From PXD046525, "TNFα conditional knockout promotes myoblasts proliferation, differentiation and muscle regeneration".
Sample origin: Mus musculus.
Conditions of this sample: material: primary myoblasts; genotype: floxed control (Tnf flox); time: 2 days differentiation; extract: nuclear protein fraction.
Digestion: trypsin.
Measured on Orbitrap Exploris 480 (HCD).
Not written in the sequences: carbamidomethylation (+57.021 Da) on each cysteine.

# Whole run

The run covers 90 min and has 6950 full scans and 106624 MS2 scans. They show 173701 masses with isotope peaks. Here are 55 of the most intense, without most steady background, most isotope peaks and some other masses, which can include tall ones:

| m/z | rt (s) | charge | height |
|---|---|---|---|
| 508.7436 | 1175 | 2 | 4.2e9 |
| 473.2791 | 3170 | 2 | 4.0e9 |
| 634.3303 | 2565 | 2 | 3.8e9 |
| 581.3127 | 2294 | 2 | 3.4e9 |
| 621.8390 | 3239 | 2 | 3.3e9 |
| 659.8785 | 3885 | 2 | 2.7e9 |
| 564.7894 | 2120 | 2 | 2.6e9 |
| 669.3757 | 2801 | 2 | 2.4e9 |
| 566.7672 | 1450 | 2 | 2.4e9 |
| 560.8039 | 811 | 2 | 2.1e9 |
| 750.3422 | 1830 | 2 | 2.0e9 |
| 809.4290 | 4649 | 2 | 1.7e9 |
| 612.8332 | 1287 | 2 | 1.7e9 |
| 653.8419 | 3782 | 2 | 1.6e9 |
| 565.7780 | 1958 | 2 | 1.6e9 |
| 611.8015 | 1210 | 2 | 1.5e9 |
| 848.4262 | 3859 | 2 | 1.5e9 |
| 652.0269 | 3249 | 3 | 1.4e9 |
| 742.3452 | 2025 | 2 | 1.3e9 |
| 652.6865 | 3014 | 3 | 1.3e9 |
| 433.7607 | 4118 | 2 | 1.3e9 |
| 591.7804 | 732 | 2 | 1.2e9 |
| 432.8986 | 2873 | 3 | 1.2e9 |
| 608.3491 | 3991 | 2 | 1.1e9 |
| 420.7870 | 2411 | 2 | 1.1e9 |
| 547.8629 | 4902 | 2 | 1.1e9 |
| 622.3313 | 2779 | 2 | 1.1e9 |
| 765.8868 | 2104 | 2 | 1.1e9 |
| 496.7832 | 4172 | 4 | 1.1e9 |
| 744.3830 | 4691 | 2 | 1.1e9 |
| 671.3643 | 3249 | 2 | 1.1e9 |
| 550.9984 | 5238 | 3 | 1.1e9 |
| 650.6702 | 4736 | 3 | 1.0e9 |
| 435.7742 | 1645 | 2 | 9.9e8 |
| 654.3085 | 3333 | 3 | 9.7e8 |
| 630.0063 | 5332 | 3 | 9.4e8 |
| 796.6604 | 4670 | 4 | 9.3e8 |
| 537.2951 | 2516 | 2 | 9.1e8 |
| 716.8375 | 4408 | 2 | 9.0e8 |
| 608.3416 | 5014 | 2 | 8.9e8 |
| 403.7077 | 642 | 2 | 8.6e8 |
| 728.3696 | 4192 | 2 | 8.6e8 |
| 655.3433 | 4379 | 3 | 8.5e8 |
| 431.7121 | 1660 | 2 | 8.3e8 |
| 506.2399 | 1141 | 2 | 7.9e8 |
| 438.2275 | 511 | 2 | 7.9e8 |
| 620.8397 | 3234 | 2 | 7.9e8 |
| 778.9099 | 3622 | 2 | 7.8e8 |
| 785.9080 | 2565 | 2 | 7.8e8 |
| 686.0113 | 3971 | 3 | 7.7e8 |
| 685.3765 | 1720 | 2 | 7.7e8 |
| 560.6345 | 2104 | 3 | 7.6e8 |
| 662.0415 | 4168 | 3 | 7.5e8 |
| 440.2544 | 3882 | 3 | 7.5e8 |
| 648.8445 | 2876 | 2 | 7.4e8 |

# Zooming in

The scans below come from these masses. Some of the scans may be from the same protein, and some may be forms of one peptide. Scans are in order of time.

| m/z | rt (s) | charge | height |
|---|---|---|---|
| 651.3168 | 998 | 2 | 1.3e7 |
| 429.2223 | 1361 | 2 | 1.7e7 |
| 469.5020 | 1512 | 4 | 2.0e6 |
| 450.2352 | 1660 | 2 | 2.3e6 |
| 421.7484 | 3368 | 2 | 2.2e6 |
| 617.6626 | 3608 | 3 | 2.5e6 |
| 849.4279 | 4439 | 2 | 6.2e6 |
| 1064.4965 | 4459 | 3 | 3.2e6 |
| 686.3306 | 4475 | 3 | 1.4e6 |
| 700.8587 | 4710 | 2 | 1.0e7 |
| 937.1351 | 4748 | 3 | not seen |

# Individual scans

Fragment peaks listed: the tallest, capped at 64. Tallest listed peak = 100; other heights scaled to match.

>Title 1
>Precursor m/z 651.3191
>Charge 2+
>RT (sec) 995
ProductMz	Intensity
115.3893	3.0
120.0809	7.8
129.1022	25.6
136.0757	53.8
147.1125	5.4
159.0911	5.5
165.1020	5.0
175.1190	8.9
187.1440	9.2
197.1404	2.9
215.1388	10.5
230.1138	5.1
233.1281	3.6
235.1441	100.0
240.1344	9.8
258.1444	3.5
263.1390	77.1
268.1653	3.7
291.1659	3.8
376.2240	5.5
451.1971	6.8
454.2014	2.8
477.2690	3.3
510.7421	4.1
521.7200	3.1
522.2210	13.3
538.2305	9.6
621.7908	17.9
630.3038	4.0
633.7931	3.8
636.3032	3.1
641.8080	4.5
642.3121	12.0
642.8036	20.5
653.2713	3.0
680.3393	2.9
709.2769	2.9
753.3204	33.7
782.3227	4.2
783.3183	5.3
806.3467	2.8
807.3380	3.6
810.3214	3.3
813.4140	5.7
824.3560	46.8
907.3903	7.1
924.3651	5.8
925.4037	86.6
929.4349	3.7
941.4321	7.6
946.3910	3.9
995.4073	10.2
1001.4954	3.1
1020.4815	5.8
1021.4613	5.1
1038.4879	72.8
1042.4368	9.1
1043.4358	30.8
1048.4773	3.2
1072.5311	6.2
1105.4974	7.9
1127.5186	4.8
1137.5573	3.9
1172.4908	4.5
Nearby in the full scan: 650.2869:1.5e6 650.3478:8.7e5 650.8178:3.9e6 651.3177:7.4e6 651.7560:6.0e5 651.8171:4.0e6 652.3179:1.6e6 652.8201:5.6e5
Sequences that fit:
1. YVITATNSCGSK picked at isotope +1 [90%]
Peak annotations: 147.1125 [y(1)+] | 291.1659 [y(3)+] | 451.1971 [y(4)+] | 538.2305 [y(5)+] | 753.3204 [y(7)+] | 824.3560 [y(8)+] | 925.4037 [y(9)+] | 1038.4879 [y(10)+] | 1137.5573 [y(11)+] | 263.1390 [b(2)+] | 376.2240 [b(3)+] | 477.2690 [b(4)+] | 129.1022 [y(1)-H2O+] | 806.3467 [y(8)-H2O+] | 907.3903 [y(9)-H2O+] | 454.2014 [y(9)-H2O++] | 1020.4815 [y(10)-H2O+] | 1021.4613 [y(10)-NH3+] | 510.7421 [y(10)-H2O++] | 235.1441 [a(2)+] | 641.8080 [precursor-H2O++] | 187.1440 [int. IT-CO] | 215.1388 [int. IT] | 136.0757 [imm. Y] | 642.3121 [precursor-H2O++ iso1]
Probably co-isolated: FCANTCVDCR (2+, m/z 651.76): 175.1190 [y(1)+] | 709.2769 [y(5)+] | 810.3214 [y(6)+] | 924.3651 [y(7)+] | 995.4073 [y(8)+]

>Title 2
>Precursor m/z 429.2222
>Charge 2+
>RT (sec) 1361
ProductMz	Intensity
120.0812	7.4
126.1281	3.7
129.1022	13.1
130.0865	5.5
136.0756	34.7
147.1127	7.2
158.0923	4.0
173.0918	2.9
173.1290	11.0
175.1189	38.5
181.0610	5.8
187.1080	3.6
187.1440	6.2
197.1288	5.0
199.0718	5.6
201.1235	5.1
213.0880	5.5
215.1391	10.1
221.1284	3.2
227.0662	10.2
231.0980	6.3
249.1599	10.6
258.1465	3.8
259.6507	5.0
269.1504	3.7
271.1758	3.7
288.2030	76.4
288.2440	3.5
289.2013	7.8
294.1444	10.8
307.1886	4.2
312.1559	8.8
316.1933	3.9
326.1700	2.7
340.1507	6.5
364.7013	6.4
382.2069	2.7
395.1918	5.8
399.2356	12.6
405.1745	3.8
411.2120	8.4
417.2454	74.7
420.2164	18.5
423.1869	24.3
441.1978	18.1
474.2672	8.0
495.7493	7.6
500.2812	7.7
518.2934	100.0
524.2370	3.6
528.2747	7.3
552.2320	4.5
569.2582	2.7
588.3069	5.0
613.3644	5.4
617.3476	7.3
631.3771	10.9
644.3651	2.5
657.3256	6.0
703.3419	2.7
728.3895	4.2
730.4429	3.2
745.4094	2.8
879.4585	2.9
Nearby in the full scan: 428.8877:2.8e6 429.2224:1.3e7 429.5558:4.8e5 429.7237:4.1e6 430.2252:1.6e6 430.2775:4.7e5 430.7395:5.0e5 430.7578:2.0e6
Sequences that fit:
1. (-17.03)-QTLDELR [95%]
Peak annotations: 175.1189 [y(1)+] | 288.2030 [y(2)+] | 417.2454 [y(3)+] | 213.0880 [b(2)+] | 326.1700 [b(3)+] | 441.1978 [b(4)+] | 158.0923 [y(1)-NH3+] | 271.1758 [y(2)-NH3+] | 399.2356 [y(3)-H2O+] | 728.3895 [y(6)-H2O+] | 364.7013 [y(6)-H2O++] | 423.1869 [b(4)-H2O+] | 552.2320 [b(5)-H2O+] | 420.2164 [precursor-H2O++] | 187.1440 [int. TL-CO] | 197.1288 [int. TL-H2O] | 215.1391 [int. TL]

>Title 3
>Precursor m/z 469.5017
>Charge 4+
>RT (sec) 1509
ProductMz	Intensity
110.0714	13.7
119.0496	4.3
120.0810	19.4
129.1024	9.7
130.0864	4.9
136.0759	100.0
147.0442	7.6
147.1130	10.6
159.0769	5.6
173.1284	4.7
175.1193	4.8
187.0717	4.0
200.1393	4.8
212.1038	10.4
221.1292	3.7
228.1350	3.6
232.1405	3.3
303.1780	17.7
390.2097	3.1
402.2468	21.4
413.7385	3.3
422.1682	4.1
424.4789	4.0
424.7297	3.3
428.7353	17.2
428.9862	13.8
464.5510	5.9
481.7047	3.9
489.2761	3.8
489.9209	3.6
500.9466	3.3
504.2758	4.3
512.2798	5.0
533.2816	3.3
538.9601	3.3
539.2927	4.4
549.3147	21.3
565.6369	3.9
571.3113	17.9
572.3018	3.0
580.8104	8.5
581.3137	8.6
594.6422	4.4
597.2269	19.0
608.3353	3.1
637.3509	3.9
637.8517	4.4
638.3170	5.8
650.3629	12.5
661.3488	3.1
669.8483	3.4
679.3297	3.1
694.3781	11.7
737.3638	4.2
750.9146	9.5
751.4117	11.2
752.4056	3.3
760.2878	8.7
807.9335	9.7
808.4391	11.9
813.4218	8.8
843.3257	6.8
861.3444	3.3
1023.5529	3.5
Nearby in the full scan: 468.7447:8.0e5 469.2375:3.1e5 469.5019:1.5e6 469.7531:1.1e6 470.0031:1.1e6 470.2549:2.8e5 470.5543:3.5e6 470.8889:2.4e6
Sequences that fit:
1. YPNLNLHCVRPHQVK [99%]
Peak annotations: 147.1130 [y(1)+] | 1023.5529 [y(8)+] | 512.2798 [y(8)++] | 580.8104 [y(9)++] | 637.3509 [y(10)++] | 694.3781 [y(11)++] | 750.9146 [y(12)++] | 500.9466 [y(12)+++] | 807.9335 [y(13)++] | 538.9601 [y(13)+++] | 571.3113 [y(14)+++] | 428.7353 [y(14)++++] | 129.1024 [y(1)-H2O+] | 130.0864 [y(1)-NH3+] | 572.3018 [y(9)-NH3++] | 110.0714 [imm. H] | 136.0759 [imm. Y] | 428.9862 [y(14)++++ iso1] | 539.2927 [y(13)+++ iso1] | 581.3137 [y(9)++ iso1] | 637.8517 [y(10)++ iso1] | 751.4117 [y(12)++ iso1] | 808.4391 [y(13)++ iso1]

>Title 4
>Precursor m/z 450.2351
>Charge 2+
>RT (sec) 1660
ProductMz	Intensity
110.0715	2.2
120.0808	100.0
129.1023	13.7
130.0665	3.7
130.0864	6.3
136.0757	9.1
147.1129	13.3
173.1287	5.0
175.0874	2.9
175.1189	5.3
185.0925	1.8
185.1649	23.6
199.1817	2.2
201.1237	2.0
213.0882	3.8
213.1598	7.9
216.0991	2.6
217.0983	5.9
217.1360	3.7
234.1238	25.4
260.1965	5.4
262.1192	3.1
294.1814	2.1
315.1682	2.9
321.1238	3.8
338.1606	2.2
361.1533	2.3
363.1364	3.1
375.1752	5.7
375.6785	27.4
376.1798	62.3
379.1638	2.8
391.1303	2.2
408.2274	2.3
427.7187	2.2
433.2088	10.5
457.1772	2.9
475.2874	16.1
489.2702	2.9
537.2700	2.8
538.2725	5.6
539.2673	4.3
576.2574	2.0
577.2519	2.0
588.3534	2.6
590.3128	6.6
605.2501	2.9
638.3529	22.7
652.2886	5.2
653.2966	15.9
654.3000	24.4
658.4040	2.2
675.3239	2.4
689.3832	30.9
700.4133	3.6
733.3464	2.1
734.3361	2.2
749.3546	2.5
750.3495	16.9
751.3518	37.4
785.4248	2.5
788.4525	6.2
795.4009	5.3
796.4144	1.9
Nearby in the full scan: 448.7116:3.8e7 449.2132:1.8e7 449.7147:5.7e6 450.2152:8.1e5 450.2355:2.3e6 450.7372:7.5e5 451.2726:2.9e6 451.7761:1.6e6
Sequences that fit:
1. NFYSQLK [99%]
Peak annotations: 147.1129 [y(1)+] | 260.1965 [y(2)+] | 475.2874 [y(4)+] | 638.3529 [y(5)+] | 785.4248 [y(6)+] | 262.1192 [b(2)+] | 129.1023 [y(1)-H2O+] | 130.0864 [y(1)-NH3+] | 234.1238 [a(2)+] | 361.1533 [int. YSQ-H2O] | 379.1638 [int. YSQ] | 120.0808 [imm. F] | 136.0757 [imm. Y]

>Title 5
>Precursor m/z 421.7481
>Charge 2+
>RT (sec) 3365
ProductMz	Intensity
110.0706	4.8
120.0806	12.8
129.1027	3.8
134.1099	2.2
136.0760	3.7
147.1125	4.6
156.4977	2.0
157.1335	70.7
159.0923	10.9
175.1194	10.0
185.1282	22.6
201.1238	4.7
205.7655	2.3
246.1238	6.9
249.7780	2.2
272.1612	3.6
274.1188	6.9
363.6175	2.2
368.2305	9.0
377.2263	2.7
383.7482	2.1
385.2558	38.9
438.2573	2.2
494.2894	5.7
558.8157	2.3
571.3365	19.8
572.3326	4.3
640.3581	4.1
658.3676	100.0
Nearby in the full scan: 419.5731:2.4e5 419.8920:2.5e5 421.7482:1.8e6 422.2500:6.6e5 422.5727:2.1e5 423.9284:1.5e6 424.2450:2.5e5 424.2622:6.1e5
Sequences that fit:
1. ALSWPLR [95%]
Peak annotations: 175.1194 [y(1)+] | 385.2558 [y(3)+] | 571.3365 [y(4)+] | 658.3676 [y(5)+] | 185.1282 [b(2)+] | 272.1612 [b(3)+] | 368.2305 [y(3)-NH3+] | 640.3581 [y(5)-H2O+] | 377.2263 [y(6)-H2O++] | 157.1335 [a(2)+] | 201.1238 [int. LS] | 246.1238 [int. SW-CO] | 274.1188 [int. SW] | 159.0923 [imm. W]

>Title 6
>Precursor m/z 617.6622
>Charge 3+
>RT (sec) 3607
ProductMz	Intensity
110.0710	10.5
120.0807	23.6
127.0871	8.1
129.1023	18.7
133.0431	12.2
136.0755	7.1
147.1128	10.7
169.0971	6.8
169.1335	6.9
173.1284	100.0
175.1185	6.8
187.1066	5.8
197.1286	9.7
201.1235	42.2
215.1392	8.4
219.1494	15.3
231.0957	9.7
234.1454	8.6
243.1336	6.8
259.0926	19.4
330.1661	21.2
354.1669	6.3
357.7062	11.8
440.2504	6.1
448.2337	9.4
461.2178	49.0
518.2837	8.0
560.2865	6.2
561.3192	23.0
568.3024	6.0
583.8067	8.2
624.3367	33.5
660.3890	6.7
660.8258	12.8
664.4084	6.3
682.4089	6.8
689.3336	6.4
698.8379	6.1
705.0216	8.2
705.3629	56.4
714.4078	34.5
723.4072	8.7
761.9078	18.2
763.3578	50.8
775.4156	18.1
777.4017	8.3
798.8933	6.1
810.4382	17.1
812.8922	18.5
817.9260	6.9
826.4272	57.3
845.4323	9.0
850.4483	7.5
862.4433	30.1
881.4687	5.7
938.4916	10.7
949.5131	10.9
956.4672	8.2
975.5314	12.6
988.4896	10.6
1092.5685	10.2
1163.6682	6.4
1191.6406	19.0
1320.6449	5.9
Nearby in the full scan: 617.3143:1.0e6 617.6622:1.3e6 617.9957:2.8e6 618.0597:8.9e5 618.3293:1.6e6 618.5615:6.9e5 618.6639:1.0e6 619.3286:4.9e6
Sequences that fit:
1. LPVVSSVACGASVGYAVSK [90%]
Peak annotations: 147.1128 [y(1)+] | 234.1454 [y(2)+] | 624.3367 [y(6)+] | 723.4072 [y(7)+] | 810.4382 [y(8)+] | 881.4687 [y(9)+] | 938.4916 [y(10)+] | 682.4089 [b(7)+] | 129.1023 [y(1)-H2O+] | 664.4084 [b(7)-H2O+] | 133.0431 [imm. C(cam)] | 136.0755 [imm. Y]

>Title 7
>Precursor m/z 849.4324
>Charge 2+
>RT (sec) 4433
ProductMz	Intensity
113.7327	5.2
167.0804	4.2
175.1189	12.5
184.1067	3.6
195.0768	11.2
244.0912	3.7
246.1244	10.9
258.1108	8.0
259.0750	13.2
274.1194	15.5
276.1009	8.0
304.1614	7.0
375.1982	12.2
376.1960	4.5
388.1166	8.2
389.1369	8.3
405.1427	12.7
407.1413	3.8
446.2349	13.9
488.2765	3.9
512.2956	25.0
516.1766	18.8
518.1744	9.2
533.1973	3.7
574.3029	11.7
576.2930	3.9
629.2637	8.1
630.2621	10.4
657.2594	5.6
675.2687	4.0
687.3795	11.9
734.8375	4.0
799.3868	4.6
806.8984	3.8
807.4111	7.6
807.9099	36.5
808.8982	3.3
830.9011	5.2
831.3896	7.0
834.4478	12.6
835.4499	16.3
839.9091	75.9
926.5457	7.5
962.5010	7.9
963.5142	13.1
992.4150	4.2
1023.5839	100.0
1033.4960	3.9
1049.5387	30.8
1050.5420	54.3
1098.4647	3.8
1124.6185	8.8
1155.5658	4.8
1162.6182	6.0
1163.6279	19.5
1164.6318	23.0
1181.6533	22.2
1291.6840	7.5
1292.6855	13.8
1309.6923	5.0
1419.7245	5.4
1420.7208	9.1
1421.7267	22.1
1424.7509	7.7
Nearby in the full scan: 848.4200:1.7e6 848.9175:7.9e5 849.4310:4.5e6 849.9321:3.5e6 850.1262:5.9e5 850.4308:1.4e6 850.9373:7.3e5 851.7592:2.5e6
Sequences that fit:
1. SWDQGTPPLEVLAER [99%]
Peak annotations: 175.1189 [y(1)+] | 304.1614 [y(2)+] | 375.1982 [y(3)+] | 488.2765 [y(4)+] | 926.5457 [y(8)+] | 1023.5839 [y(9)+] | 512.2956 [y(9)++] | 1124.6185 [y(10)+] | 1181.6533 [y(11)+] | 1309.6923 [y(12)+] | 1424.7509 [y(13)+] | 274.1194 [b(2)+] | 675.2687 [b(6)+] | 1163.6279 [y(11)-H2O+] | 1164.6318 [y(11)-NH3+] | 1291.6840 [y(12)-H2O+] | 1292.6855 [y(12)-NH3+] | 657.2594 [b(6)-H2O+] | 246.1244 [a(2)+]

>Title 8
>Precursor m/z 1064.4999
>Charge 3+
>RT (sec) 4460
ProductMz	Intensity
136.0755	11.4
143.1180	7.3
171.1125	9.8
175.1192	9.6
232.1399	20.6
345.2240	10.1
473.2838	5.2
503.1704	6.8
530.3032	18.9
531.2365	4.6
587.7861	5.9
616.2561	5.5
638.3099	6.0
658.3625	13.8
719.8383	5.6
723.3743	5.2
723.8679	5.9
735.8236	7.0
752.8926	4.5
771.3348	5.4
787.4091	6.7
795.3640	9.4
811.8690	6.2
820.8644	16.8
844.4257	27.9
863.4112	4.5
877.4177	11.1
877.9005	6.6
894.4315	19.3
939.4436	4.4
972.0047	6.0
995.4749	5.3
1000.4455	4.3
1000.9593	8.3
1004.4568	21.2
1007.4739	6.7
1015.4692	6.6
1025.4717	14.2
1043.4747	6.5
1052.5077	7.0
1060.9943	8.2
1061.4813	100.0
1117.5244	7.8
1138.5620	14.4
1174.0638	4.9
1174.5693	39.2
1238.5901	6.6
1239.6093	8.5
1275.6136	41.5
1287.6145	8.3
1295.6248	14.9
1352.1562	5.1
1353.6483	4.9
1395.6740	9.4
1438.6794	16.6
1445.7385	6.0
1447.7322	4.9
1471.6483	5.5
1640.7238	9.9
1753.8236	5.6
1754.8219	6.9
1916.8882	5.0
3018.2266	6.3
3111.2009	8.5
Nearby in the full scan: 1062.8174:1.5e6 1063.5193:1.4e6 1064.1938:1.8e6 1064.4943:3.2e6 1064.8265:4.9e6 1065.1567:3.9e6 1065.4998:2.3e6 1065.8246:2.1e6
Sequences that fit:
1. VASGN(+0.98)DHLVMLTNDGDLYTLGCGEQGQLGR [90%]
Peak annotations: 175.1192 [y(1)+] | 232.1399 [y(2)+] | 345.2240 [y(3)+] | 473.2838 [y(4)+] | 530.3032 [y(5)+] | 658.3625 [y(6)+] | 787.4091 [y(7)+] | 844.4257 [y(8)+] | 1004.4568 [y(9)+] | 1061.4813 [y(10)+] | 531.2365 [y(10)++] | 1174.5693 [y(11)+] | 587.7861 [y(11)++] | 1275.6136 [y(12)+] | 638.3099 [y(12)++] | 1438.6794 [y(13)+] | 719.8383 [y(13)++] | 171.1125 [b(2)+] | 795.3640 [b(8)+] | 894.4315 [b(9)+] | 1025.4717 [b(10)+] | 1138.5620 [b(11)+] | 1239.6093 [b(12)+] | 1353.6483 [b(13)+] | 1640.7238 [b(16)+] | 820.8644 [b(16)++] | 1753.8236 [b(17)+] | 877.4177 [b(17)++] | 1916.8882 [b(18)+] | 1043.4747 [y(10)-H2O+] | 1007.4739 [b(10)-H2O+] | 811.8690 [b(16)-H2O++] | 1000.4455 [b(19)-H2O++] | 1000.9593 [b(19)-NH3++] | 1471.6483 [b(28)-H2O++] | 143.1180 [a(2)+] | 136.0755 [imm. Y] | 1754.8219 [b(17)+ iso1]

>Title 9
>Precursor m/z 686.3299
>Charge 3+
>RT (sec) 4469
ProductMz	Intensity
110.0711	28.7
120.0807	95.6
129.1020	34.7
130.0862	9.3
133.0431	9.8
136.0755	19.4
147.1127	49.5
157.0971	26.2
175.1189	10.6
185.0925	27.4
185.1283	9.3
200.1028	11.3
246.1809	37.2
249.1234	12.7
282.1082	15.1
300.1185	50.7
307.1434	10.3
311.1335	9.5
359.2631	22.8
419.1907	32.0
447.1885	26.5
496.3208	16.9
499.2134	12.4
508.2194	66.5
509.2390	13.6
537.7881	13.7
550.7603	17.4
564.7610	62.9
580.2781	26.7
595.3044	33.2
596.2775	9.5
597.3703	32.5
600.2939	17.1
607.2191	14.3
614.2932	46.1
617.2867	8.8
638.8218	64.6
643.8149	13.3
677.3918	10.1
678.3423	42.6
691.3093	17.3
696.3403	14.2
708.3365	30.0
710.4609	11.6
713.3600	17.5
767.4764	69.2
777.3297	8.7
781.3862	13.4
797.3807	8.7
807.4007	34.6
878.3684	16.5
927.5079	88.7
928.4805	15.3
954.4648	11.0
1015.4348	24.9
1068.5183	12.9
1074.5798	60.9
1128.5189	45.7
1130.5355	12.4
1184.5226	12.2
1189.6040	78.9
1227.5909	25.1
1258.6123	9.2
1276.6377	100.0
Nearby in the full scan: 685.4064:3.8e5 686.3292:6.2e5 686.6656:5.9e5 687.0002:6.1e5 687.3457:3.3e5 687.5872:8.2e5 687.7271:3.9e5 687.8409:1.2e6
Sequences that fit:
1. QAQASQVFENFVQATTCK [99%]
Peak annotations: 147.1127 [y(1)+] | 307.1434 [y(2)+] | 509.2390 [y(4)+] | 580.2781 [y(5)+] | 708.3365 [y(6)+] | 807.4007 [y(7)+] | 954.4648 [y(8)+] | 1068.5183 [y(9)+] | 200.1028 [b(2)+] | 614.2932 [b(6)+] | 713.3600 [b(7)+] | 129.1020 [y(1)-H2O+] | 130.0862 [y(1)-NH3+] | 691.3093 [y(6)-NH3+] | 311.1335 [b(3)-NH3+] | 596.2775 [b(6)-H2O+] | 696.3403 [b(7)-NH3+] | 120.0807 [imm. F] | 133.0431 [imm. C(cam)]

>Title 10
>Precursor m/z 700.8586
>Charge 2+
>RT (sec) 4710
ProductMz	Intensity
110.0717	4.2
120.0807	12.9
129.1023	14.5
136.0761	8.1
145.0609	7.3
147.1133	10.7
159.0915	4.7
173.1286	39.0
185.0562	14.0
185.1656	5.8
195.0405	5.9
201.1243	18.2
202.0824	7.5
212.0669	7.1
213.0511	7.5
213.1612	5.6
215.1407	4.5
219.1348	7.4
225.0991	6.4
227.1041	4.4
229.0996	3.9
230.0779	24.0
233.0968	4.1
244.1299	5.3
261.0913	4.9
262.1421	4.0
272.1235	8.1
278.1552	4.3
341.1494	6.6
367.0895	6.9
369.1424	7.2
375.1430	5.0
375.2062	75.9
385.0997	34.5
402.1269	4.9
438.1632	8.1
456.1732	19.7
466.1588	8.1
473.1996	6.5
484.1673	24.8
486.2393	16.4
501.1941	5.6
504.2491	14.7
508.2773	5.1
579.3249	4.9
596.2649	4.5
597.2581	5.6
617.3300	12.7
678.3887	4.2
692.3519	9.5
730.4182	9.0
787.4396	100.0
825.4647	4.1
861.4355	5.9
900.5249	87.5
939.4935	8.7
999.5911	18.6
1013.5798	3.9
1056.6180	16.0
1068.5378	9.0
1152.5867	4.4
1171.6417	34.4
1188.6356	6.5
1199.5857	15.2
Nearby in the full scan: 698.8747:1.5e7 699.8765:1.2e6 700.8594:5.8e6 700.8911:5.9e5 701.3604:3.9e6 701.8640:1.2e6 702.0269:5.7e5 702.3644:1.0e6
Sequences that fit:
1. DNN(+0.98)GVIGLLEPMK [98%]
Peak annotations: 147.1133 [y(1)+] | 278.1552 [y(2)+] | 375.2062 [y(3)+] | 504.2491 [y(4)+] | 617.3300 [y(5)+] | 730.4182 [y(6)+] | 787.4396 [y(7)+] | 900.5249 [y(8)+] | 999.5911 [y(9)+] | 1056.6180 [y(10)+] | 1171.6417 [y(11)+] | 230.0779 [b(2)+] | 402.1269 [b(4)+] | 501.1941 [b(5)+] | 129.1023 [y(1)-H2O+] | 486.2393 [y(4)-H2O+] | 212.0669 [b(2)-H2O+] | 213.0511 [b(2)-NH3+] | 385.0997 [b(4)-NH3+] | 484.1673 [b(5)-NH3+] | 596.2649 [b(6)-H2O+] | 597.2581 [b(6)-NH3+] | 202.0824 [a(2)+] | 473.1996 [a(5)+] | 692.3519 [precursor-NH3++] | 185.1656 [int. VI-CO] | 213.1612 [int. VI] | 227.1041 [int. EP] | 229.0996 [int. PM] | 272.1235 [int. N(+0.98)GV]

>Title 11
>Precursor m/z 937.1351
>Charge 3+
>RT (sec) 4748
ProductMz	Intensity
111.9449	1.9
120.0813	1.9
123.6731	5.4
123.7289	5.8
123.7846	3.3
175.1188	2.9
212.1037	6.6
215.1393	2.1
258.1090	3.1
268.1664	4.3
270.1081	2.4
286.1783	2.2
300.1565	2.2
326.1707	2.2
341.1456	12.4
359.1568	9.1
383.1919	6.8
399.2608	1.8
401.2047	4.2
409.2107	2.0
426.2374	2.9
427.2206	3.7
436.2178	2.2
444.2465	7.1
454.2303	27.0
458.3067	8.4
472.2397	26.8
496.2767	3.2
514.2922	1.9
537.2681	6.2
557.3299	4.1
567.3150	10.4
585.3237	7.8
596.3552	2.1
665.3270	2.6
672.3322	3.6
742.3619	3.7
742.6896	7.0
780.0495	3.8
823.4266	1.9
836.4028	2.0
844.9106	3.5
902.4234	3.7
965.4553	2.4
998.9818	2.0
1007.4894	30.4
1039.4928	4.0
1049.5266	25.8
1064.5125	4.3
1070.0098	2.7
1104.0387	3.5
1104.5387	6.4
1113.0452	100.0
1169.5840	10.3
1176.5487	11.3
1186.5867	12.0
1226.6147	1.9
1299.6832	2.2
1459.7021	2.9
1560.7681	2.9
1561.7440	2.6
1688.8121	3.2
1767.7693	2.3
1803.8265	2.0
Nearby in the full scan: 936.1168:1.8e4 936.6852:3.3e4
Sequences that fit:
1. ADATLIPNPLDQTCIHPESYDIAVR [99%]
Peak annotations: 175.1188 [y(1)+] | 458.3067 [y(4)+] | 823.4266 [y(7)+] | 1049.5266 [y(9)+] | 1186.5867 [y(10)+] | 1299.6832 [y(11)+] | 1459.7021 [y(12)+] | 1560.7681 [y(13)+] | 1688.8121 [y(14)+] | 844.9106 [y(14)++] | 1803.8265 [y(15)+] | 902.4234 [y(15)++] | 1007.4894 [y(17)++] | 1064.5125 [y(18)++] | 1113.0452 [y(19)++] | 1169.5840 [y(20)++] | 258.1090 [b(3)+] | 359.1568 [b(4)+] | 472.2397 [b(5)+] | 585.3237 [b(6)+] | 1176.5487 [b(21)++] | 836.4028 [y(14)-NH3++] | 998.9818 [y(17)-NH3++] | 1104.0387 [y(19)-H2O++] | 341.1456 [b(4)-H2O+] | 454.2303 [b(5)-H2O+] | 567.3150 [b(6)-H2O+] | 444.2465 [a(5)+] | 557.3299 [a(6)+] | 212.1037 [int. PN] | 215.1393 [int. TL] | 268.1664 [int. ATL-H2O] | 286.1783 [int. ATL] | 300.1565 [int. DIA] | 326.1707 [int. PLD] | 399.2608 [int. ATLI] | 401.2047 [int. DATL] | 537.2681 [int. PNPLD] | 665.3270 [int. PNPLDQ] | 1104.5387 [y(19)-H2O++ iso1]

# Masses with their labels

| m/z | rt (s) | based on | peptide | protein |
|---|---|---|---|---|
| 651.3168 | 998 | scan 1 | YVITATNSCGSK picked at isotope +1 | - |
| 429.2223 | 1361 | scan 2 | (-17.03)-QTLDELR | Srbd1 (or a close relative) |
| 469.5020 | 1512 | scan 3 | YPNLNLHCVRPHQVK | Mical2 |
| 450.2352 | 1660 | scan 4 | NFYSQLK | Mical2 |
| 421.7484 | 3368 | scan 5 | ALSWPLR | a variant or close relative of Mical2 |
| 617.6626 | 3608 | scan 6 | LPVVSSVACGASVGYAVSK | Rcc1 |
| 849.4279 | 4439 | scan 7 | SWDQGTPPLEVLAER | Mical2 |
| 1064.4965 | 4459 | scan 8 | VASGN(+0.98)DHLVMLTNDGDLYTLGCGEQGQLGR | Rcc1 |
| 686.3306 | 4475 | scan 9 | QAQASQVFENFVQATTCK | Mical2 |
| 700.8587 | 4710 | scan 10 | DNN(+0.98)GVIGLLEPMK | Rcc1 |
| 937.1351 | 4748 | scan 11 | ADATLIPNPLDQTCIHPESYDIAVR | Srbd1 |

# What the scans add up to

- Scans 2 and 11: 2 peptides of S1 RNA-binding domain-containing protein 1 (Srbd1, Q497V5). These scans cover residues 261-267 and 801-825 of its 982 residues. 1 of the peptides could also come from a close relative.
- Scans 3, 4, 5, 7 and 9: 5 peptides of [F-actin]-monooxygenase MICAL2 (Mical2, Q8BML1) or of its close relatives.
- Scans 6, 8 and 10: 3 peptides of Regulator of chromosome condensation (Rcc1, Q8VE37). These scans cover residues 148-160, 177-206 and 344-362 of its 421 residues.